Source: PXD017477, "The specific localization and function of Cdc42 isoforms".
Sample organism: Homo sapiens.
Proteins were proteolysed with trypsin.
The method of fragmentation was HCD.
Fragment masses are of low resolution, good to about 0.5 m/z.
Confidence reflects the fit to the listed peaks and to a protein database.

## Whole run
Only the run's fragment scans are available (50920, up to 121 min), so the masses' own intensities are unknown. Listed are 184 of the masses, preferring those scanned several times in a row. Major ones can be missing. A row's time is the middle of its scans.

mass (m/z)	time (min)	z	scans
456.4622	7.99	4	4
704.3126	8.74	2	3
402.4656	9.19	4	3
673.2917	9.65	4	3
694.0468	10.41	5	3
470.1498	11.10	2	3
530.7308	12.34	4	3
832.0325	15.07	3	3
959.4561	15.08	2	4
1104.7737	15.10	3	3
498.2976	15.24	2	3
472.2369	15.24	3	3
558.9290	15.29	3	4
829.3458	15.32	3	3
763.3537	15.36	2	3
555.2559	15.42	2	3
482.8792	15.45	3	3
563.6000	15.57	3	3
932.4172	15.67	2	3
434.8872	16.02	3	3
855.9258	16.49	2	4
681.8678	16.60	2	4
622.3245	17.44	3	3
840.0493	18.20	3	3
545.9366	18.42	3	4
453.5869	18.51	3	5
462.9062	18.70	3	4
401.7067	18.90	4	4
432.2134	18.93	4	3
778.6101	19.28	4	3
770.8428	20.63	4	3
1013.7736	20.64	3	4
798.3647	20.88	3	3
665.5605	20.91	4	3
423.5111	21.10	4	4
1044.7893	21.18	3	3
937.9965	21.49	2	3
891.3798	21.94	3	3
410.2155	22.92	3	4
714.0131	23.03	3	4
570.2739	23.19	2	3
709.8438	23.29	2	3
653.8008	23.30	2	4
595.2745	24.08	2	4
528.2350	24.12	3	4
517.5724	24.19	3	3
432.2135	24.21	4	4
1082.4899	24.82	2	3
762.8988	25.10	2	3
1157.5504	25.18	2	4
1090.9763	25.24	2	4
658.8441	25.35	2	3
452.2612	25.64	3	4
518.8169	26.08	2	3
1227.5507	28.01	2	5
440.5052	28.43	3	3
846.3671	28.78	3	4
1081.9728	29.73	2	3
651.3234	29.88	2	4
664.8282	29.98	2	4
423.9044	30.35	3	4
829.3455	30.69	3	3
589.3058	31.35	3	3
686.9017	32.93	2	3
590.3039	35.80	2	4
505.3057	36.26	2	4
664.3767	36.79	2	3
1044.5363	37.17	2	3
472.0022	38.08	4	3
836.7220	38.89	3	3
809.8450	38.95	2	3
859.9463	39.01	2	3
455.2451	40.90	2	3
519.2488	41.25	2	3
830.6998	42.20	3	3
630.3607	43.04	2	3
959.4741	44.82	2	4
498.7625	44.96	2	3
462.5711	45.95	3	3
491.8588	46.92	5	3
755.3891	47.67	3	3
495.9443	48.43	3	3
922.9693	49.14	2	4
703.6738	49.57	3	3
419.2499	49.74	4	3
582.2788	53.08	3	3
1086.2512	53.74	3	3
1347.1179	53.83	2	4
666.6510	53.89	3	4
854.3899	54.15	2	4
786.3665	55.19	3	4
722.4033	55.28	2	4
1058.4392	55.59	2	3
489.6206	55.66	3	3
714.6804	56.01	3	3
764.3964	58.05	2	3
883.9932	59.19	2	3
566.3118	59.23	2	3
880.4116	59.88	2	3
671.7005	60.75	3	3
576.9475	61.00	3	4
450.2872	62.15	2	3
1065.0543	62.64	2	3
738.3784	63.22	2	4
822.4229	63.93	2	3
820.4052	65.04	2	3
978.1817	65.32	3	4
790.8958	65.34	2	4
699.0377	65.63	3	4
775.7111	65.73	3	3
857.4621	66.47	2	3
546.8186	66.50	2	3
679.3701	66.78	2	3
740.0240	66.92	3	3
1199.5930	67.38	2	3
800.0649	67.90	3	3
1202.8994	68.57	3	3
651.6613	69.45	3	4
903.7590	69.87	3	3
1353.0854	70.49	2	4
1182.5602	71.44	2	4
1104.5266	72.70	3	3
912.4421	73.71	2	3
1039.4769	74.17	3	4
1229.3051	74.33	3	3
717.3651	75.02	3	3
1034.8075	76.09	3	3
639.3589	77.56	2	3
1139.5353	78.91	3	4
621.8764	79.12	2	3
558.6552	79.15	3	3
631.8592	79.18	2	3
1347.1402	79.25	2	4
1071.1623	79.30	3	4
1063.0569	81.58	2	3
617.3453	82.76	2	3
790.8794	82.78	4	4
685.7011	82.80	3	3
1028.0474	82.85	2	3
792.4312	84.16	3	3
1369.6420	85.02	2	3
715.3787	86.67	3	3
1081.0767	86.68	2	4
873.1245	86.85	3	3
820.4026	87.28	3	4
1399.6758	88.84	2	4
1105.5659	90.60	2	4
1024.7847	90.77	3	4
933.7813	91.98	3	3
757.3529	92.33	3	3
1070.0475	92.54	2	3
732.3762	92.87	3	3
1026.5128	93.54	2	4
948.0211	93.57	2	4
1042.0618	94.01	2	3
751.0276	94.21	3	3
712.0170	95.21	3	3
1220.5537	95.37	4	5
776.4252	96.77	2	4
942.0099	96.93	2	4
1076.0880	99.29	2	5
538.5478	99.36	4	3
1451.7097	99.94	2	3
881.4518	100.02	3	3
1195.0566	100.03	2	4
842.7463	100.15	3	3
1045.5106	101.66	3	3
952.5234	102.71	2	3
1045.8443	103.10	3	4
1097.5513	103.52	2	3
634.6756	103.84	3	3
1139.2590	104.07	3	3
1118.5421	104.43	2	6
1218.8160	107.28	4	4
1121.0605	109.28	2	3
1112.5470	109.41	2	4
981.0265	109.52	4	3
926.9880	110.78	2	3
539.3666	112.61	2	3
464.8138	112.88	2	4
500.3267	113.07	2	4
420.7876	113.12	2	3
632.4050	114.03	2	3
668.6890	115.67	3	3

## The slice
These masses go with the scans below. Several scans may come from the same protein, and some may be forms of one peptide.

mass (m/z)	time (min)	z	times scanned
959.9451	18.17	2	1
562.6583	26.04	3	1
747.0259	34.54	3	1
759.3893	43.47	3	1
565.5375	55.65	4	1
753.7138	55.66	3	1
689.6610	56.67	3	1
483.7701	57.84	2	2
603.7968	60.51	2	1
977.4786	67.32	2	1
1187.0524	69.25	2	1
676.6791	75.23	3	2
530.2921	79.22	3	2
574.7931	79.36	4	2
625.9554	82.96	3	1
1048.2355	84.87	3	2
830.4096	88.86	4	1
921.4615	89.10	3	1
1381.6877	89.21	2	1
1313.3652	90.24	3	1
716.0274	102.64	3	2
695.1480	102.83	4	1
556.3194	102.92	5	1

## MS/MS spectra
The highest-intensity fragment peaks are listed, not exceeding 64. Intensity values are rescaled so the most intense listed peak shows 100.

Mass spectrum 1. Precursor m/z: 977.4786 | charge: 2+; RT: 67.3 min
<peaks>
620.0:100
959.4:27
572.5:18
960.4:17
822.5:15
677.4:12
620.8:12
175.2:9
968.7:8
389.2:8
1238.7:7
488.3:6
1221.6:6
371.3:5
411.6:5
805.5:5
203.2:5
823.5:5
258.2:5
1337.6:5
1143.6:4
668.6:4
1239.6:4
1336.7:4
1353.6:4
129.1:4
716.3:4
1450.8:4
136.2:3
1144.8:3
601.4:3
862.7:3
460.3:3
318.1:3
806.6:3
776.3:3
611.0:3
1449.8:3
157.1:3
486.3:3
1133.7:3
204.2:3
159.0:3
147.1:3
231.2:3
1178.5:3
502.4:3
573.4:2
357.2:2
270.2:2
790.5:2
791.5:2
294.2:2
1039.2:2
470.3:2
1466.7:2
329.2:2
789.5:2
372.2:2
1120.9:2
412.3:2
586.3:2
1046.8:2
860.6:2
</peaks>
Interpreted peaks: {"175.2": "y1 +R", "822.5": "y6", "1238.7": "y10", "620.0": "y10++", "1353.6": "y11 +N[Deamidated]", "231.2": "b2 +MV", "318.1": "b3 +S", "389.2": "b4 +A", "488.3": "b5 +V", "601.4": "b6 +L", "716.3": "b7 +N[Deamidated]", "157.1": "y1-H2O", "805.5": "y6-NH3", "1221.6": "y10-NH3", "1336.7": "y11-NH3", "371.3": "b4-H2O", "470.3": "b5-H2O", "203.2": "a2", "677.4": "y5-NH3 or y11++", "968.7": "precursor-H2O++", "806.6": "y6-NH3 isotope", "823.5": "y6 isotope", "1239.6": "y10 isotope"}
Peptide matches:
1. MVSAVLN[Deamidated]GMLDQSFRER (0.99)

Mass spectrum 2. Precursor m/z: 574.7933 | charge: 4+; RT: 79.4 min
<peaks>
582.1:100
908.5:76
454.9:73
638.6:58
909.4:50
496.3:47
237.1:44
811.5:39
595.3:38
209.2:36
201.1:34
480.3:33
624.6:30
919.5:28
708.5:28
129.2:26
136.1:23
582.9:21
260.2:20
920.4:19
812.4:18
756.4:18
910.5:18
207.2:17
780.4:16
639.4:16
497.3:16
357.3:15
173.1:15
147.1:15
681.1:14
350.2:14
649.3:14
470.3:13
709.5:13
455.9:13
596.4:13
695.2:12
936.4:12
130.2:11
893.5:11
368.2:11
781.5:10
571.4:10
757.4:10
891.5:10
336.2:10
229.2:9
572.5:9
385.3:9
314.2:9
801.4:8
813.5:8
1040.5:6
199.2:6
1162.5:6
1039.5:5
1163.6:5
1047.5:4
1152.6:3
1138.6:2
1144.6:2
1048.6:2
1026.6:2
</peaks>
Interpreted peaks: {"147.1": "y1 +K", "260.2": "y2 +L", "480.3": "y4 +GY", "595.3": "y5 +D", "708.5": "y6 +L", "811.5": "y7 +C", "908.5": "y8 +P", "454.9": "y8++", "237.1": "b2 +HV", "368.2": "b3 +M", "496.3": "b4 +Q", "756.4": "b6 +PY", "919.5": "b7 +Y", "1047.5": "b8 +K", "1162.5": "b9 +D", "582.1": "b9++", "638.6": "b10++ +I", "695.2": "b11++ +L", "129.2": "y1-H2O", "350.2": "b3-H2O", "1144.6": "b9-H2O", "209.2": "a2", "136.1": "imm Y", "497.3": "b4 isotope", "596.4": "y5 isotope", "709.5": "y6 isotope", "757.4": "b6 isotope", "812.4": "y7 isotope", "909.4": "y8 isotope", "920.4": "b7 isotope", "1048.6": "b8 isotope", "1163.6": "b9 isotope"}
Peptide matches:
1. HVMQPYYKDILPCLDGYLK (0.90)

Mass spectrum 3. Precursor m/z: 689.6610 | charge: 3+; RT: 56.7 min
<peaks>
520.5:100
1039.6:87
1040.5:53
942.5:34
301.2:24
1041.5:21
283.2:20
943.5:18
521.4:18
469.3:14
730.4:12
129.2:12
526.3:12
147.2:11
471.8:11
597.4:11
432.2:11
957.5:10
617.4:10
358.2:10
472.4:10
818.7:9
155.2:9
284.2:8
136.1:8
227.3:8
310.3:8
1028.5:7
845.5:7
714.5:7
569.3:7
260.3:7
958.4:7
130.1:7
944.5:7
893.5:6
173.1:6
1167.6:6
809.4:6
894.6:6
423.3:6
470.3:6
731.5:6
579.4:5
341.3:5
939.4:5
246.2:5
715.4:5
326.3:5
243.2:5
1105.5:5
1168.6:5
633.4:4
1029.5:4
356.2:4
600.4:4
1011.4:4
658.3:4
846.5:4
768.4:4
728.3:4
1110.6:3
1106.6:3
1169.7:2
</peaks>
Interpreted peaks: {"147.2": "y1 +K", "310.3": "y2 +Y", "423.3": "y3 +L", "714.5": "y5 +YQ", "845.5": "y6 +M", "942.5": "y7 +P", "471.8": "y7++", "1039.6": "y8 +P", "520.5": "y8++", "1110.6": "y9 +A", "1167.6": "y10 +G", "818.7": "y15++", "173.1": "b2 +AT", "301.2": "b3 +Q", "432.2": "b4 +M", "658.3": "b6 +PE", "957.5": "b10", "1028.5": "b11 +A", "129.2": "y1-H2O", "809.4": "y15-H2O++", "155.2": "b2-H2O", "283.2": "b3-H2O", "1011.4": "b11-NH3", "136.1": "imm Y", "846.5": "y6 isotope", "943.5": "y7 isotope", "958.4": "b10 isotope", "1029.5": "b11 isotope", "1040.5": "y8 isotope", "1168.6": "y10 isotope"}
Peptide matches:
1. ATQMPEGGQGAPPMYQLYK (0.99)

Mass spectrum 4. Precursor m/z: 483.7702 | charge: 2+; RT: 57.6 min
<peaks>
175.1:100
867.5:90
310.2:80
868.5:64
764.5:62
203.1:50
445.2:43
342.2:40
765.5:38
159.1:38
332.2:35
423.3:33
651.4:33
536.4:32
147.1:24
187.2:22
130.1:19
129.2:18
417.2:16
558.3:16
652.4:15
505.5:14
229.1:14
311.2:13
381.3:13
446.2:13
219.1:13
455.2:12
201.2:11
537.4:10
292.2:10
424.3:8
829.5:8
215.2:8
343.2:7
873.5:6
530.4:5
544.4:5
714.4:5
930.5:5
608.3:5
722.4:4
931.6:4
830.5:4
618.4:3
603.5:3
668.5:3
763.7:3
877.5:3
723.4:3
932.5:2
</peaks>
Interpreted peaks: {"147.1": "y1 +K", "310.2": "y2 +Y", "423.3": "y3 +I", "536.4": "y4 +I", "651.4": "y5 +D", "764.5": "y6 +L", "867.5": "y7 +C", "203.1": "b2 +VC", "544.4": "b5 +LDI", "129.2": "y1-H2O", "130.1": "y1-NH3", "292.2": "y2-H2O", "175.1": "a2", "424.3": "y3 isotope", "537.4": "y4 isotope", "652.4": "y5 isotope", "765.5": "y6 isotope", "868.5": "y7 isotope"}
Peptide matches:
1. VCLDIIYK (0.90)

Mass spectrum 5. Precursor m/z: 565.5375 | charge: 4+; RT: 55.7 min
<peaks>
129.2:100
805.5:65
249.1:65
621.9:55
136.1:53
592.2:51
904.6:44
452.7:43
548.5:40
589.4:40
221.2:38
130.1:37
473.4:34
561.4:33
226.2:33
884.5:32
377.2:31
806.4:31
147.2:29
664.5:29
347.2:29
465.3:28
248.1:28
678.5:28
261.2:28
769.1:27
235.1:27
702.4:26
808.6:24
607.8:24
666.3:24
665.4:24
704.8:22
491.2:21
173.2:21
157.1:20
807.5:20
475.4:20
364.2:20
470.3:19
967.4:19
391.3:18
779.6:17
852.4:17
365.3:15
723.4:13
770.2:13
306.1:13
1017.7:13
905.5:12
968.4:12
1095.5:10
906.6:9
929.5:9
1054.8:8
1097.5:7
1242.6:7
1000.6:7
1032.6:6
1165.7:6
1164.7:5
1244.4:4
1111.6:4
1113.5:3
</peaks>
Interpreted peaks: {"147.2": "y1 +K", "248.1": "y2 +T", "347.2": "y3 +V", "475.4": "y4 +K", "589.4": "y5 +N", "702.4": "y6 +L", "805.5": "y7 +C", "904.6": "y8 +V", "1017.7": "y9 +I", "1164.7": "y10 +F", "470.3": "y12+++ +DK", "769.1": "y13++ +E", "249.1": "b2 +[-17.0265]-QH", "377.2": "b3 +Q", "491.2": "b4 +N", "592.2": "b5 +T", "723.4": "b6 +M", "852.4": "b7 +E", "967.4": "b8 +D", "1095.5": "b9 +K", "548.5": "b9++", "1242.6": "b10 +F", "621.9": "b10++", "678.5": "b11++ +I", "779.6": "b13++ +VC", "129.2": "y1-H2O", "1000.6": "y9-NH3", "221.2": "a2", "452.7": "b11+++ or y8++", "561.4": "precursor-H2O++++", "806.4": "y7 isotope", "905.5": "y8 isotope", "968.4": "b8 isotope"}
Peptide matches:
1. [-17.0265]-QHQNTMEDKFIVCLNKVTK (0.90)

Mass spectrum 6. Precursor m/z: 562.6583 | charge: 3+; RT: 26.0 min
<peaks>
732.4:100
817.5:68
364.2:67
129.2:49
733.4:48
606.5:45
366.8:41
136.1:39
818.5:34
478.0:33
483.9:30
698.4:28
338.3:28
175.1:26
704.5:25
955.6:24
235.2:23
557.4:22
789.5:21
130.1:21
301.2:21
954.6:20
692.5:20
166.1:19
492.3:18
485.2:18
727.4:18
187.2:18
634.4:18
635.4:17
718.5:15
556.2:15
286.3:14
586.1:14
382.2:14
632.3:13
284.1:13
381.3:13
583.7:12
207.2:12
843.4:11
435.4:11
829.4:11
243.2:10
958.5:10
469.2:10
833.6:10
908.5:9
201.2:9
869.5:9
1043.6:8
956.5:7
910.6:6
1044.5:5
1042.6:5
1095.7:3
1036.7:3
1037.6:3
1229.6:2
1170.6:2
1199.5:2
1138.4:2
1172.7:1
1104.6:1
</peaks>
Interpreted peaks: {"175.1": "y1 +R", "635.4": "y5", "732.4": "y6 +P", "366.8": "y6++", "869.5": "y7 +H", "435.4": "y7++", "704.5": "b6", "817.5": "b7 +L", "954.6": "b8 +H", "478.0": "b8++", "692.5": "b12++", "286.3": "y2-NH3", "1036.7": "y9-NH3", "129.2": "a1", "469.2": "b8-NH3++ or b8-H2O++", "492.3": "a4 or y8++", "583.7": "y10++ or b10++", "136.1": "imm Y", "733.4": "y6 isotope", "818.5": "b7 isotope"}
Peptide matches:
1. RLYSLALHPNAFKR (0.99)

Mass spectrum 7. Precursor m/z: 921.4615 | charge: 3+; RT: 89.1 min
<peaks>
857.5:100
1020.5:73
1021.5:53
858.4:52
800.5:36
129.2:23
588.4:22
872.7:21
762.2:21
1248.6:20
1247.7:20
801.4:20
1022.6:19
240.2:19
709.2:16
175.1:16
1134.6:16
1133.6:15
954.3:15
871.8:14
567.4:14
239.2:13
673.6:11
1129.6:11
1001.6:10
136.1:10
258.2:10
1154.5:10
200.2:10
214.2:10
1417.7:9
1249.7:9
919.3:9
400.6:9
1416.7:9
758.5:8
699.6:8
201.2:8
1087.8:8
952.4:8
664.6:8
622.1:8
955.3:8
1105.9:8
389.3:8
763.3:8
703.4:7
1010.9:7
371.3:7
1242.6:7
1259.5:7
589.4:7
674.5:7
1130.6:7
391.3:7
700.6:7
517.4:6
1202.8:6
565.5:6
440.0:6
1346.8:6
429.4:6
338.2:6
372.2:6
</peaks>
Interpreted peaks: {"175.1": "y1 +R", "389.3": "y3 +VD", "517.4": "y4 +Q", "588.4": "y5 +A", "703.4": "y6 +D", "800.5": "y7 +P", "857.5": "y8 +G", "429.4": "y8++", "1020.5": "y9 +Y", "1133.6": "y10 +L", "567.4": "y10++", "1247.7": "y11 +N", "1346.8": "y12 +V", "1417.7": "y13 +A", "258.2": "b2 +EK", "1129.6": "b10", "565.5": "b10++", "1242.6": "b11 +L", "622.1": "b11++", "673.6": "b12++ +C", "1416.7": "b13 +A", "240.2": "b2-H2O", "709.2": "b13++ or y13++", "758.5": "b7 or b14++", "136.1": "imm Y", "589.4": "y5 isotope", "801.4": "y7 isotope", "858.4": "y8 isotope", "1021.5": "y9 isotope", "1130.6": "b10 isotope"}
Peptide matches:
1. EKITAQSIEELCAVNLYGPDAQVDR (0.90)

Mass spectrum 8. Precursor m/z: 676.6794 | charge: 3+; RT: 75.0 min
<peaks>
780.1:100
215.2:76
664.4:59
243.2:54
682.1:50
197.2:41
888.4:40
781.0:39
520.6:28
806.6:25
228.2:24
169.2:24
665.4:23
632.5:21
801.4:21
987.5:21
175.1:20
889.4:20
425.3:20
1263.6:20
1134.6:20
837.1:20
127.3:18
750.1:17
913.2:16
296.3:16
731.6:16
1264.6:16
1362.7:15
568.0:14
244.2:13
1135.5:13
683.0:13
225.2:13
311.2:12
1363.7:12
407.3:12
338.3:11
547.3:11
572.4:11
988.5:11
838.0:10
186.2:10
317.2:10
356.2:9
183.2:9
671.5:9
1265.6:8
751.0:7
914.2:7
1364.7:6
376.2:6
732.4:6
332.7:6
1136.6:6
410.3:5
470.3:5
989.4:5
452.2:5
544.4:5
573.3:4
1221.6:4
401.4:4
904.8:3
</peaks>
Interpreted peaks: {"175.1": "y1 +R", "664.4": "y6", "332.7": "y6++", "801.4": "y7 +H", "401.4": "y7++", "888.4": "y8 +S", "987.5": "y9 +V", "1134.6": "y10 +F", "568.0": "y10++", "1263.6": "y11 +E", "632.5": "y11++", "1362.7": "y12 +V", "682.1": "y12++", "780.1": "y14++ +PV", "520.6": "y14+++", "837.1": "y15++ +N", "243.2": "b2 +EL", "356.2": "b3 +L", "470.3": "b4 +N", "225.2": "b2-H2O", "338.3": "b3-H2O", "452.2": "b4-H2O", "215.2": "a2", "731.6": "b13++ or y13++", "665.4": "y6 isotope", "889.4": "y8 isotope", "988.5": "y9 isotope", "1135.5": "y10 isotope", "1264.6": "y11 isotope", "1363.7": "y12 isotope"}
Peptide matches:
1. ELLNPVVEFVSHPSTTCR (0.90)

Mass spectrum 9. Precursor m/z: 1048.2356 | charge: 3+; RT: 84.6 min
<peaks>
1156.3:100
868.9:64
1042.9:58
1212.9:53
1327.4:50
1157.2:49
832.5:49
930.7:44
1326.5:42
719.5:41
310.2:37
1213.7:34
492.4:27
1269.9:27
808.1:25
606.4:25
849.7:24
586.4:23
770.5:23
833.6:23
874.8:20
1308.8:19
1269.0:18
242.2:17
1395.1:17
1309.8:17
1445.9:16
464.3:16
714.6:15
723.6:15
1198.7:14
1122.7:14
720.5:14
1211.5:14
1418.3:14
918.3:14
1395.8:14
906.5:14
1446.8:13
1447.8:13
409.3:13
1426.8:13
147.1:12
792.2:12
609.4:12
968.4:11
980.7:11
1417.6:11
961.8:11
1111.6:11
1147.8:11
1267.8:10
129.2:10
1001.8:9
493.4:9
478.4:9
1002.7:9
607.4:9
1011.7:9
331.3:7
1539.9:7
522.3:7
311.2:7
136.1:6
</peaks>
Interpreted peaks: {"147.1": "y1 +K", "310.2": "y2 +Y", "409.3": "y3 +V", "522.3": "y4 +L", "609.4": "y5 +S", "1122.7": "y10", "1308.8": "y12 +SV", "1445.9": "y13 +H", "723.6": "y13++", "792.2": "y14++ +H", "1156.3": "y21++", "1212.9": "y22++ +L", "1326.5": "y24++ +NI", "1395.1": "y25++ +H", "129.2": "b2 +AG", "242.2": "b3 +L", "492.4": "b5 +LH", "606.4": "b6 +N", "719.5": "b7 +I", "832.5": "b8 +L", "849.7": "b16++", "918.3": "b17++ +H", "961.8": "b18++ +S", "1211.5": "b23++", "808.1": "b23+++", "1267.8": "b24++ +L", "874.8": "b25+++ +S", "1417.6": "b27++ +LV", "464.3": "a5", "136.1": "imm Y", "493.4": "b5 isotope", "607.4": "b6 isotope", "720.5": "b7 isotope", "833.6": "b8 isotope", "1309.8": "y12 isotope", "1446.8": "y13 isotope"}
Peptide matches:
1. AGLLHNILPSQSTDLHHSVGTELLSLVYK (0.99)

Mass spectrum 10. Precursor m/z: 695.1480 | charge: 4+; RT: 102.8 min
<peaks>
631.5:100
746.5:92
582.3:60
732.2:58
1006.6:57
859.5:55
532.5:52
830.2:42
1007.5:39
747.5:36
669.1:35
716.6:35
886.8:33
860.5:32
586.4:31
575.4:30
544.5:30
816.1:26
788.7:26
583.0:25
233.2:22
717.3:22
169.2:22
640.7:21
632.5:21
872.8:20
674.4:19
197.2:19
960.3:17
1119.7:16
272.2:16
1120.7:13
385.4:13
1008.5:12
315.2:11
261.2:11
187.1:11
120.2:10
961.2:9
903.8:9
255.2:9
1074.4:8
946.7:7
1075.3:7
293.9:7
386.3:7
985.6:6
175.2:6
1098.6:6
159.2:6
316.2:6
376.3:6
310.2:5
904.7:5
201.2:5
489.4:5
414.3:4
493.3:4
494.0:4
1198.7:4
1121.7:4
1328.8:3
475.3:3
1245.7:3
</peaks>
Interpreted peaks: {"175.2": "y1 +R", "272.2": "y2 +P", "385.4": "y3 +L", "532.5": "y4 +F", "631.5": "y5 +V", "746.5": "y6 +D", "859.5": "y7 +L", "1006.6": "y8 +F", "1119.7": "y9 +I", "575.4": "b5", "674.4": "b6 +V", "732.2": "b12++", "830.2": "b14++ +PV", "886.8": "b15++ +I", "960.3": "b16++ +F", "640.7": "b16+++", "1074.4": "b18++ +LD", "716.6": "b18+++", "255.2": "y2-NH3", "120.2": "imm F", "632.5": "y5 isotope", "747.5": "y6 isotope", "860.5": "y7 isotope", "1007.5": "y8 isotope", "1120.7": "y9 isotope"}
Peptide matches:
1. RLSFAVPFREMKPVIFLDVFLPR (0.99)

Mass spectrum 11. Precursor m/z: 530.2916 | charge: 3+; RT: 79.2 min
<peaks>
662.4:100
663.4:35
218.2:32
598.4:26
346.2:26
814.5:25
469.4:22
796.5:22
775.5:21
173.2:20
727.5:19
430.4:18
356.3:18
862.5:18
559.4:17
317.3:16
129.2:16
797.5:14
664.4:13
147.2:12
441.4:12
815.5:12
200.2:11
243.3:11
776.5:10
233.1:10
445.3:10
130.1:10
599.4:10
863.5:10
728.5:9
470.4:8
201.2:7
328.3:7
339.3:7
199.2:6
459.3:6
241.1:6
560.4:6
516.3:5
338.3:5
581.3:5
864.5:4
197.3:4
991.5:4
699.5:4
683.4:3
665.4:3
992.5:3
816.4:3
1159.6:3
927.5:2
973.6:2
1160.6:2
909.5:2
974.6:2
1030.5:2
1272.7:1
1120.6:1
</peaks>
Interpreted peaks: {"147.2": "y1 +K", "218.2": "y2 +A", "317.3": "y3 +V", "430.4": "y4 +L", "559.4": "y5 +E", "662.4": "y6 +C", "775.5": "y7 +L", "862.5": "y8 +S", "991.5": "y9 +E", "1120.6": "y10 +E", "243.3": "b2 +KN", "356.3": "b3 +I", "469.4": "b4 +L", "598.4": "b5 +E", "727.5": "b6 +E", "814.5": "b7 +S", "927.5": "b8 +L", "1030.5": "b9 +C", "1159.6": "b10 +E", "1272.7": "b11 +L", "129.2": "y1-H2O", "200.2": "y2-H2O", "338.3": "b3-H2O", "339.3": "b3-NH3", "581.3": "b5-NH3", "796.5": "b7-H2O", "328.3": "a3", "441.4": "a4", "699.5": "a6", "470.4": "b4 isotope", "560.4": "y5 isotope", "599.4": "b5 isotope", "663.4": "y6 isotope", "728.5": "b6 isotope", "776.5": "y7 isotope", "797.5": "b7-H2O isotope", "815.5": "b7 isotope", "863.5": "y8 isotope", "992.5": "y9 isotope", "1160.6": "b10 isotope"}
Peptide matches:
1. KNILEESLCELVAK (0.90)

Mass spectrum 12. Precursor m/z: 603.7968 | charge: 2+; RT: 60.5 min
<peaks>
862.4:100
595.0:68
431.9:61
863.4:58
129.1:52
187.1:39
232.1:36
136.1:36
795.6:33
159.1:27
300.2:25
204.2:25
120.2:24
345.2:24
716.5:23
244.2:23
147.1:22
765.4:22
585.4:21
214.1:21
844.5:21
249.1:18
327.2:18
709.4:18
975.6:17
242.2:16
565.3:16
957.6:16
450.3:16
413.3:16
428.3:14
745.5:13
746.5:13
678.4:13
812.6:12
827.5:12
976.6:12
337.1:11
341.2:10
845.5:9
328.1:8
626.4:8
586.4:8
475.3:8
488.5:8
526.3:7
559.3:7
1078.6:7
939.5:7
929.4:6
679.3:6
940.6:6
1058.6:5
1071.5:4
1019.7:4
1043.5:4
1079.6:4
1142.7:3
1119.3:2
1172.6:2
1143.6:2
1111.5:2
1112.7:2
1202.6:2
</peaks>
Interpreted peaks: {"147.1": "y1 +K", "337.1": "y3 +SC", "450.3": "y4 +L", "565.3": "y5 +D", "678.4": "y6 +L", "765.4": "y7 +S", "862.4": "y8 +P", "431.9": "y8++", "975.6": "y9 +L", "488.5": "y9++", "1078.6": "y10 +C", "232.1": "b2 +QC", "345.2": "b3 +L", "129.1": "y1-H2O", "844.5": "y8-H2O", "214.1": "b2-H2O", "327.2": "b3-H2O", "939.5": "b9-H2O", "1043.5": "b10-NH3", "204.2": "a2", "929.4": "a9", "957.6": "b9 or y9-H2O", "595.0": "precursor-H2O++", "679.3": "y6 isotope", "845.5": "y8-H2O isotope", "863.4": "y8 isotope", "976.6": "y9 isotope", "1079.6": "y10 isotope"}
Peptide matches:
1. QCLPSLDLSCK (0.90)

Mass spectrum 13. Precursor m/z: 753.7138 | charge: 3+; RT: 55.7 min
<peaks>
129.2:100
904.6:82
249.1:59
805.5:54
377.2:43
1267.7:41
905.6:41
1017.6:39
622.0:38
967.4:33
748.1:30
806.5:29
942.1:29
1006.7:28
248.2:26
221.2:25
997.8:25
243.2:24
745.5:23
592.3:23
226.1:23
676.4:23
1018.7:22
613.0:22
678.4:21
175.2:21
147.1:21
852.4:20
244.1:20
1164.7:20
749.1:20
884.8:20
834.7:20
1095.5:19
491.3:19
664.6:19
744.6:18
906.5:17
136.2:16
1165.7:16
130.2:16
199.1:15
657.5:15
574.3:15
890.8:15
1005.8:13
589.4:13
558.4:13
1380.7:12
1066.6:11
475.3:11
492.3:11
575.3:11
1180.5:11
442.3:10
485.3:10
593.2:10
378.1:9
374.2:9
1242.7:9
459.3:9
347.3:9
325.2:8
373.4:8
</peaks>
Same neutral mass as scan 5, in a different charge state and at about the same time. The peaks in common include that scan's y2, y3, y4, y5, y7, y8, y9 and y10.
Interpreted peaks: {"147.1": "y1 +K", "248.2": "y2 +T", "347.3": "y3 +V", "475.3": "y4 +K", "589.4": "y5 +N", "805.5": "y7 +CL", "904.6": "y8 +V", "1017.6": "y9 +I", "1164.7": "y10 +F", "834.7": "y14++", "942.1": "y16++ +NT", "249.1": "b2 +[-17.0265]-QH", "377.2": "b3 +Q", "491.3": "b4 +N", "592.3": "b5 +T", "852.4": "b7 +ME", "967.4": "b8 +D", "1095.5": "b9 +K", "1242.7": "b10 +F", "622.0": "b10++", "678.4": "b11++ +I", "1006.7": "b17++", "129.2": "y1-H2O", "613.0": "b10-H2O++", "221.2": "a2", "378.1": "b3 isotope", "593.2": "b5 isotope", "806.5": "y7 isotope", "905.6": "y8 isotope", "1018.7": "y9 isotope", "1165.7": "y10 isotope"}
Peptide matches:
1. [-17.0265]-QHQNTMEDKFIVCLNKVTK (0.90)

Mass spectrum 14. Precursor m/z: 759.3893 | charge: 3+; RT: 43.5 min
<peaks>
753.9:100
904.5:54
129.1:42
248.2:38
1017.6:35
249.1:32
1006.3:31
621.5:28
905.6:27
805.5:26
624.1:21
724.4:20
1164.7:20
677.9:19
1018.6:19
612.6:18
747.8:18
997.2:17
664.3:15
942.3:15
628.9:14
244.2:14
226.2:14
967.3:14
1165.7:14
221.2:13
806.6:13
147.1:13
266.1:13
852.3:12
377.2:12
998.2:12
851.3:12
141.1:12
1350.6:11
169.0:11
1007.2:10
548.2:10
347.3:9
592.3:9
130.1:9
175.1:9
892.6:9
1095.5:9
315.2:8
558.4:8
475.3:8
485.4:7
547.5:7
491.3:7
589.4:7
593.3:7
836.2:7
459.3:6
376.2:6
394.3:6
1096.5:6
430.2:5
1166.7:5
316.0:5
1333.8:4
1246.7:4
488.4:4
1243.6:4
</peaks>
Against scan 5, the neutral mass is about 17.03 Da heavier. Shared peaks include that scan's y2, y3, y4, y5, y7, y8, y9 and y10. Moved by the same mass: that scan's b2 to 266.1, b3 to 394.3.
Interpreted peaks: {"147.1": "y1 +K", "248.2": "y2 +T", "347.3": "y3 +V", "475.3": "y4 +K", "589.4": "y5 +N", "805.5": "y7 +CL", "904.5": "y8 +V", "1017.6": "y9 +I", "1164.7": "y10 +F", "942.3": "y16++", "1006.3": "y17++ +Q", "266.1": "b2 +QH", "394.3": "b3 +Q", "129.1": "y1-H2O", "997.2": "y17-H2O++", "376.2": "b3-H2O", "377.2": "b3-NH3", "592.3": "b5-NH3", "851.3": "b7-H2O", "852.3": "b7-NH3", "967.3": "b8-NH3", "621.5": "b10-H2O++", "677.9": "b11-H2O++", "892.6": "b15-H2O++", "548.2": "b9-NH3++ or b9-H2O++", "806.6": "y7 isotope", "905.6": "y8 isotope", "1018.6": "y9 isotope", "1165.7": "y10 isotope"}
Peptide matches:
1. QHQNTMEDKFIVCLNKVTK (0.90)

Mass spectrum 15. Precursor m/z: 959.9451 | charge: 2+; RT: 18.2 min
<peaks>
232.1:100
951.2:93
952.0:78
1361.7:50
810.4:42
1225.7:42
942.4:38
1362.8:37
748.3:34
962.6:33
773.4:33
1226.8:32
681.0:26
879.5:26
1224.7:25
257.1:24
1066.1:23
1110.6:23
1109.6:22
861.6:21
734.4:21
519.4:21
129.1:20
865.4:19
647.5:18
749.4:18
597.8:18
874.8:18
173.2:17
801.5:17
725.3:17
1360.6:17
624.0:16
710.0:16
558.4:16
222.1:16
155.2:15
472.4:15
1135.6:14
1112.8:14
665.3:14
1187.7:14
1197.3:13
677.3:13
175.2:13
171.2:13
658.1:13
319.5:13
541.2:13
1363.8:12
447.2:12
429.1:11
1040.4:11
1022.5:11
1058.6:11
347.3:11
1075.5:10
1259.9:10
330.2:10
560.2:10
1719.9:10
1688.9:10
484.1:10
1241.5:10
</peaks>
Interpreted peaks: {"175.2": "y1 +R", "232.1": "y2 +G", "347.3": "y3 +D", "519.4": "y5 +TA", "647.5": "y6 +Q", "748.3": "y7 +T", "861.6": "y8 +L", "962.6": "y9 +T", "1109.6": "y10 +F", "1224.7": "y11 +D", "1361.7": "y12 +H", "173.2": "b2 +AT", "429.1": "b4 +QQ", "558.4": "b5 +Q[Deamidated]", "810.4": "b7 +HD", "1058.6": "b9 +FT", "330.2": "y3-NH3", "155.2": "b2-H2O", "541.2": "b5-NH3", "677.3": "b6-H2O", "1040.4": "b9-H2O", "951.2": "precursor-H2O++", "749.4": "y7 isotope", "1362.8": "y12 isotope"}
Peptide matches:
1. ATQQQ[Deamidated]HDFTLTQTADGR (0.70)
2. ATQ[Deamidated]QQHDFTLTQTADGR (0.20)
3. ATQQ[Deamidated]QHDFTLTQTADGR (0.05)
Localization is not certain.

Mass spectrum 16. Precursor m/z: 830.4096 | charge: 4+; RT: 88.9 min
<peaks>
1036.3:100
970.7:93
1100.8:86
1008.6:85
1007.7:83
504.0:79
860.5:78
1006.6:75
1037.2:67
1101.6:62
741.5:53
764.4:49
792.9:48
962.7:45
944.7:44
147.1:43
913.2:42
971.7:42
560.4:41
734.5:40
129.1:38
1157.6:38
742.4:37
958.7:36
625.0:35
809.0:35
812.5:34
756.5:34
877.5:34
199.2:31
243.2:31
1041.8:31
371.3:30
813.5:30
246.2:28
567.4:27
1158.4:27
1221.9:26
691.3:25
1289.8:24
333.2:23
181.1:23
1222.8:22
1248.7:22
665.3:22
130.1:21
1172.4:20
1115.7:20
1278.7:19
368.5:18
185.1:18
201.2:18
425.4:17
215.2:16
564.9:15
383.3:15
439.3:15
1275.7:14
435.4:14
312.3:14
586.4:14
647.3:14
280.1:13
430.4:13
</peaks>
Interpreted peaks: {"147.1": "y1 +K", "246.2": "y2 +V", "430.4": "y4 +AL", "741.5": "y7 +PLT", "371.3": "y7++", "913.2": "y16++", "970.7": "y17++ +D", "1036.3": "y18++ +M", "691.3": "y18+++", "1100.8": "y19++ +E", "1221.9": "y21++ +EL", "199.2": "b2 +PT", "435.4": "b4 +VH", "665.3": "b6 +DD", "333.2": "b6++", "764.4": "b7 +V", "877.5": "b8 +L", "439.3": "b8++", "1006.6": "b9 +E", "504.0": "b9++", "560.4": "b10++ +L", "1248.7": "b11 +E", "625.0": "b11++", "792.9": "b20+++", "1289.8": "b22++ +MA", "129.1": "y1-H2O", "181.1": "b2-H2O", "280.1": "b3-H2O", "647.3": "b6-H2O", "812.5": "y8 or b14++"}
Peptide matches:
1. PTVHDDVLELEMDELNRHECMAPLTALVK (0.90)

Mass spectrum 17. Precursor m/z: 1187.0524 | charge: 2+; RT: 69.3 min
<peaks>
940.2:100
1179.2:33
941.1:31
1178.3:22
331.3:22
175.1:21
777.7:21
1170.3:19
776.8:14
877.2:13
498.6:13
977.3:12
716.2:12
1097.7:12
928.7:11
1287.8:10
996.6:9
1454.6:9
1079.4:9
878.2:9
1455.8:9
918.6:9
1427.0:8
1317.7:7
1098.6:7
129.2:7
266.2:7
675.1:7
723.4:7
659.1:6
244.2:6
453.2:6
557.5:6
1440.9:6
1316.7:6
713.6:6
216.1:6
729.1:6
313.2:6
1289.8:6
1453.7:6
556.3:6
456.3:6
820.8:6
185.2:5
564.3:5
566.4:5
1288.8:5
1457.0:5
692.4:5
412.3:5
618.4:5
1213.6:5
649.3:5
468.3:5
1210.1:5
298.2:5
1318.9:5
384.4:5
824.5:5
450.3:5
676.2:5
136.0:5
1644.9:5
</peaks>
Interpreted peaks: {"175.1": "y1 +R", "331.3": "y2 +R", "928.7": "y7", "659.1": "y11++", "716.2": "y12++ +N", "940.2": "y16++", "1079.4": "y18++ +YD", "566.4": "b5", "713.6": "b6 +F", "313.2": "y2-H2O", "556.3": "y4-NH3", "1097.7": "y9-NH3", "1178.3": "precursor-H2O++", "136.0": "imm Y", "1098.6": "y9-NH3 isotope"}
Peptide matches:
1. LCYDAFTENMAGENQLLERR (0.90)

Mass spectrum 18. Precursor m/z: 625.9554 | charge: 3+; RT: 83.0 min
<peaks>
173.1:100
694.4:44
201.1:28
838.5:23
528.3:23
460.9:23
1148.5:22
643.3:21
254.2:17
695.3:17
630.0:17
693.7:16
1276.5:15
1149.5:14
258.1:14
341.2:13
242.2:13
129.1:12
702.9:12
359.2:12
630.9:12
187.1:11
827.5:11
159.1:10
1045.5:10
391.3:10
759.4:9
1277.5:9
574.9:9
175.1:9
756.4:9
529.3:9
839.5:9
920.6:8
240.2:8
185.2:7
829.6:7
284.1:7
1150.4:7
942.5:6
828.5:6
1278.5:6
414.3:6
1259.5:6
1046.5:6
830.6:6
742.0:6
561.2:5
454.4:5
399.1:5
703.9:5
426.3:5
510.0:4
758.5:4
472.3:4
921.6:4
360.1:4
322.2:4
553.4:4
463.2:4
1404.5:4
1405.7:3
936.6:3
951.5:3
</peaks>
Interpreted peaks: {"175.1": "y1 +R", "391.3": "y3 +LC", "528.3": "y4 +H", "643.3": "y5 +D", "322.2": "y5++", "756.4": "y6 +I", "827.5": "y7 +A", "414.3": "y7++", "942.5": "y8 +D", "1045.5": "y9 +C", "1148.5": "y10 +C", "574.9": "y10++", "1276.5": "y11 +Q", "426.3": "y11+++", "1404.5": "y12 +Q", "702.9": "y12++", "759.4": "y13++ +I", "838.5": "y15++ +GT", "201.1": "b2 +SL", "258.1": "b3 +G", "359.2": "b4 +T", "472.3": "b5 +I", "1259.5": "y11-NH3", "829.6": "y15-H2O++", "240.2": "b3-H2O", "341.2": "b4-H2O", "454.4": "b5-H2O", "173.1": "a2", "360.1": "b4 isotope", "529.3": "y4 isotope", "828.5": "y7 isotope", "1046.5": "y9 isotope", "1149.5": "y10 isotope", "1277.5": "y11 isotope", "1405.7": "y12 isotope"}
Peptide matches:
1. SLGTIQQCCDAIDHLCR (0.90)

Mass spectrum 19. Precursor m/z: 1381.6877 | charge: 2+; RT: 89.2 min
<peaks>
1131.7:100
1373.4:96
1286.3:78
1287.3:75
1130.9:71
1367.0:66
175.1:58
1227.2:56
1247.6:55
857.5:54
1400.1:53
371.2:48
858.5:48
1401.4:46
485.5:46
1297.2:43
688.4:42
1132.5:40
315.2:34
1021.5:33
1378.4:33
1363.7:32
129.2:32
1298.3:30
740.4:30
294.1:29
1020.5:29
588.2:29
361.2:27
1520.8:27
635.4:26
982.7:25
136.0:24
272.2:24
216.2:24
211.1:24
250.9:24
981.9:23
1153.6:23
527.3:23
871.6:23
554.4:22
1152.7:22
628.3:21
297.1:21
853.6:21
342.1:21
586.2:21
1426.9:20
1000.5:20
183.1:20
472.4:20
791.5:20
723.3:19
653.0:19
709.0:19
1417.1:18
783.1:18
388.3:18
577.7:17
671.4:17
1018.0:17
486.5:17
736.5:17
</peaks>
The same neutral mass as scan 7, at another charge and at about the same time. The peaks in common include that scan's y1, y5, y8, y9 and y11.
Interpreted peaks: {"175.1": "y1 +R", "588.2": "y5", "857.5": "y8 +GPD", "1020.5": "y9 +Y", "1247.6": "y11 +NL", "1520.8": "y14 +CAV", "371.2": "b3 +EKI", "472.4": "b4 +T", "671.4": "b6 +AQ", "871.6": "b8 +SI", "1000.5": "b9 +E", "272.2": "y2-H2O", "740.4": "b7-H2O", "853.6": "b8-H2O", "982.7": "b9-H2O", "136.0": "imm Y"}
Peptide matches:
1. EKITAQSIEELCAVNLYGPDAQVDR (0.90)

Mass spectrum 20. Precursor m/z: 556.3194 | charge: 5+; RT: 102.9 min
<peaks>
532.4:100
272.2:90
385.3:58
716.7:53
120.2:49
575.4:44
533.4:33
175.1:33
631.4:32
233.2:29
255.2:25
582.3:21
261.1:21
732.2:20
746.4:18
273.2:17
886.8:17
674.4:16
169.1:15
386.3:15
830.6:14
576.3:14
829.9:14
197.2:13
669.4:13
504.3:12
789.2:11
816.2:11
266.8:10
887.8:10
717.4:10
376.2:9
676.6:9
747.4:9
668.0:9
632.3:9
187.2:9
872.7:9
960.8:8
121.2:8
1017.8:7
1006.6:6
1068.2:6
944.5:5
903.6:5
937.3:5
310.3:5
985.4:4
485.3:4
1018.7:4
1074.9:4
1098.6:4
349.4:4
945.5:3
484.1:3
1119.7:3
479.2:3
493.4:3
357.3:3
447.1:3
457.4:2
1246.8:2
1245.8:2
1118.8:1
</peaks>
The same neutral mass as scan 10, at another charge and at about the same time. Recurring here: scan 10's y1, y2, y3, y4, y5, y6, y8 and y9.
Interpreted peaks: {"175.1": "y1 +R", "272.2": "y2 +P", "385.3": "y3 +L", "532.4": "y4 +F", "266.8": "y4++", "631.4": "y5 +V", "746.4": "y6 +D", "1006.6": "y8 +FL", "1119.7": "y9 +I", "357.3": "b3 +RLS", "504.3": "b4 +F", "575.4": "b5 +A", "674.4": "b6 +V", "668.0": "b11++", "732.2": "b12++ +K", "829.9": "b14++ +PV", "886.8": "b15++ +I", "716.7": "b18+++ +FLD", "255.2": "y2-NH3", "120.2": "imm F", "533.4": "y4 isotope", "576.3": "b5 isotope", "632.3": "y5 isotope", "747.4": "y6 isotope"}
Peptide matches:
1. RLSFAVPFREMKPVIFLDVFLPR (0.99)

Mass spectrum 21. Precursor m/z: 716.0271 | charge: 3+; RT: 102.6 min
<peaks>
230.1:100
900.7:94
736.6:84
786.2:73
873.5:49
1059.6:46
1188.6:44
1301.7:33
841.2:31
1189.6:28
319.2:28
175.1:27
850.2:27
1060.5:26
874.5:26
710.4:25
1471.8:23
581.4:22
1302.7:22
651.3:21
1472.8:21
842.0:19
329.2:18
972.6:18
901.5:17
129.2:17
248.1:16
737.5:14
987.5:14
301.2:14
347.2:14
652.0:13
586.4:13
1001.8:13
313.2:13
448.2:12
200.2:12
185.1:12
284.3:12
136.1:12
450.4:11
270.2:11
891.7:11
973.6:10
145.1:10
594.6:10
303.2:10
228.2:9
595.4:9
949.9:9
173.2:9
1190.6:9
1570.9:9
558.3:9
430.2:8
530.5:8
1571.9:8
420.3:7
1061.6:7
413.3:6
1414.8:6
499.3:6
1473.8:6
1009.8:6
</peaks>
Interpreted peaks: {"303.2": "y2 +RK", "450.4": "y3 +F", "581.4": "y4 +M", "710.4": "y5 +E", "873.5": "y6 +Y", "972.6": "y7 +V", "1059.6": "y8 +S", "530.5": "y8++", "1188.6": "y9 +E", "1301.7": "y10 +L", "651.3": "y10++", "1414.8": "y11 +L", "1471.8": "y12 +G", "736.6": "y12++", "1570.9": "y13 +V", "786.2": "y13++", "850.2": "y14++ +Q", "900.7": "y15++ +T", "949.9": "y16++ +V", "1001.8": "y17++ +C", "145.1": "b2 +GS", "248.1": "b3 +C", "347.2": "b4 +V", "448.2": "b5 +T", "129.2": "y1-H2O", "891.7": "y15-H2O++", "230.1": "b3-H2O", "430.2": "b5-H2O", "558.3": "b6-H2O", "319.2": "a4", "420.3": "a5", "594.6": "y9++ or y15-H2O+++", "136.1": "imm Y", "874.5": "y6 isotope", "973.6": "y7 isotope", "1060.5": "y8 isotope", "1189.6": "y9 isotope", "1302.7": "y10 isotope", "1472.8": "y12 isotope", "1571.9": "y13 isotope"}
Peptide matches:
1. GSCVTQVGLLESVYEMFRK (0.90)

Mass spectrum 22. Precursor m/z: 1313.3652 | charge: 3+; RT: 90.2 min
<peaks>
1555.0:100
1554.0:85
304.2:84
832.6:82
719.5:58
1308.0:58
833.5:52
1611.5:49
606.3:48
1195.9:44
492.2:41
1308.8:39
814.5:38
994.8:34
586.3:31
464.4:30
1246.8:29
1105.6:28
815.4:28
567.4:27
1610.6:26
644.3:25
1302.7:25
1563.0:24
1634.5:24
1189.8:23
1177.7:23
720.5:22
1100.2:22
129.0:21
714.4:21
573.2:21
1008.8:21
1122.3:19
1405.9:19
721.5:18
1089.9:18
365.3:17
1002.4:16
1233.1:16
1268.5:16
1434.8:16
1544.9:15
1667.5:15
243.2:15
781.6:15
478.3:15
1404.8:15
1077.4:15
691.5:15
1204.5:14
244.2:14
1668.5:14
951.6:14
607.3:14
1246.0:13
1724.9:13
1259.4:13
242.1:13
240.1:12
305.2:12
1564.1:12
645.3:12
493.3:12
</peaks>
Against scan 9, this peptide measures about 795.39 Da heavier. Recurring here: that scan's b2, b3, b5, b6, b7 and b8. Moved by the same mass, divided by the ion's charge: that scan's y2 to 1105.6 (y10 here), y3 to 1204.5 (y11 here), y5 to 1404.8 (y13 here), y14++ to 1189.8 (y22++ here), y21++ to 1554.0 (y29++ here).
Interpreted peaks: {"304.2": "y2 +ER", "573.2": "y5 +PGD", "644.3": "y6 +A", "814.5": "y8 +GI", "1105.6": "y10 +YK", "1204.5": "y11 +V", "1404.8": "y13 +SL", "1189.8": "y22++", "1246.0": "y23++ +L", "1554.0": "y29++", "1610.6": "y30++ +L", "1233.1": "y34+++", "129.0": "b2 +AG", "242.1": "b3 +L", "492.2": "b5 +LH", "606.3": "b6 +N", "719.5": "b7 +I", "832.6": "b8 +L", "1089.9": "b21++", "1563.0": "b29++", "1544.9": "y29-H2O++", "464.4": "a5", "493.3": "b5 isotope", "607.3": "b6 isotope", "645.3": "y6 isotope", "720.5": "b7 isotope", "833.5": "b8 isotope"}
Peptide matches:
1. AGLLHNILPSQSTDLHHSVGTELLSLVYKGIAPGDER (0.90)

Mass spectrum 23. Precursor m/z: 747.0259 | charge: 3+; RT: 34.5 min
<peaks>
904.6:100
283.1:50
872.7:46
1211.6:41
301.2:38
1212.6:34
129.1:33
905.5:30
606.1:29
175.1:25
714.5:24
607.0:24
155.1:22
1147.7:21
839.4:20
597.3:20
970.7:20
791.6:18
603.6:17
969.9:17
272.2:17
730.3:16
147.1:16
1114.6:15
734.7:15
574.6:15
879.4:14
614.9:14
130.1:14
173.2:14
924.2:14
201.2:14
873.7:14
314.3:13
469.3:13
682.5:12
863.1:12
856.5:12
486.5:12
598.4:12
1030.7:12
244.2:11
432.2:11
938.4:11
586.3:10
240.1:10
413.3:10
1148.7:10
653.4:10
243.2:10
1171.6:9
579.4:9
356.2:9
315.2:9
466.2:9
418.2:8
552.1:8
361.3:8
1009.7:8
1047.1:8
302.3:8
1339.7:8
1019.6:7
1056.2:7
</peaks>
Against scan 3, this peptide measures about 172.09 Da heavier. The peaks in common include that scan's b2, b3 and b4. Moved by the same mass, divided by the ion's charge: scan 3's y7 to 1114.6 (y8 here), y8 to 1211.6 (y9 here), y10 to 1339.7 (y11 here), y15++ to 904.6 (y16++ here).
Interpreted peaks: {"175.1": "y1 +R", "466.2": "y3 +YK", "579.4": "y4 +L", "1114.6": "y8", "1211.6": "y9 +P", "1339.7": "y11 +GA", "734.7": "y12++ +Q", "791.6": "y14++ +GG", "904.6": "y16++ +PE", "969.9": "y17++ +M", "173.2": "b2 +AT", "301.2": "b3 +Q", "432.2": "b4 +M", "155.1": "b2-H2O", "283.1": "b3-H2O", "1212.6": "y9 isotope"}
Peptide matches:
1. ATQMPEGGQGAPPM[Oxidation]YQLYKR (0.99)

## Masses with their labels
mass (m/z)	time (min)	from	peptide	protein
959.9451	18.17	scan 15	ATQQQ[Deamidated]HDFTLTQTADGR (site uncertain)	PRKDC
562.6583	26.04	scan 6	RLYSLALHPNAFKR	PRKDC
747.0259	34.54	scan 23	ATQMPEGGQGAPPM[Oxidation]YQLYKR	PRKDC
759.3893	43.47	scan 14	QHQNTMEDKFIVCLNKVTK	PRKDC
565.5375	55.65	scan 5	[-17.0265]-QHQNTMEDKFIVCLNKVTK	PRKDC
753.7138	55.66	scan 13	[-17.0265]-QHQNTMEDKFIVCLNKVTK	PRKDC
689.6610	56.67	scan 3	ATQMPEGGQGAPPMYQLYK	PRKDC
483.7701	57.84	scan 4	VCLDIIYK	PRKDC
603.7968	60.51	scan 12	QCLPSLDLSCK	PRKDC
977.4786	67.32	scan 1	MVSAVLN[Deamidated]GMLDQSFRER	PRKDC
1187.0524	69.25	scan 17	LCYDAFTENMAGENQLLERR	PRKDC
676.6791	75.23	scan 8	ELLNPVVEFVSHPSTTCR	PRKDC
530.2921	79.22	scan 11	KNILEESLCELVAK	PRKDC
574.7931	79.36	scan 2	HVMQPYYKDILPCLDGYLK	PRKDC
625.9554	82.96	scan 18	SLGTIQQCCDAIDHLCR	PRKDC
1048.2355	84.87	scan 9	AGLLHNILPSQSTDLHHSVGTELLSLVYK	PRKDC
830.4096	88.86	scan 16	PTVHDDVLELEMDELNRHECMAPLTALVK	PRKDC
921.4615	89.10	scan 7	EKITAQSIEELCAVNLYGPDAQVDR	PRKDC
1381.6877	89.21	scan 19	EKITAQSIEELCAVNLYGPDAQVDR	PRKDC
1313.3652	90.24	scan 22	AGLLHNILPSQSTDLHHSVGTELLSLVYKGIAPGDER	PRKDC
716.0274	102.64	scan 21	GSCVTQVGLLESVYEMFRK	PRKDC
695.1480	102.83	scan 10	RLSFAVPFREMKPVIFLDVFLPR	PRKDC
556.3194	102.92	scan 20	RLSFAVPFREMKPVIFLDVFLPR	PRKDC

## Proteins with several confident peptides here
- Scans 1, 2, 3, 4, 5, 6, 7, 8, 9, 10, 11, 12, 13, 14, 15, 16, 17, 18, 19, 20, 21, 22 and 23: 19 peptides of DNA-dependent protein kinase catalytic subunit (PRKDC, P78527). These scans cover residues 783-801, 891-913, 945-964, 1062-1075, 1120-1136, 1421-1445, 1461-1508, 1592-1608, 1789-1807, 1918-1937, 2074-2102, 2334-2347, 2351-2369, 2434-2441, 2453-2470 and 2637-2653 of its 4128 residues.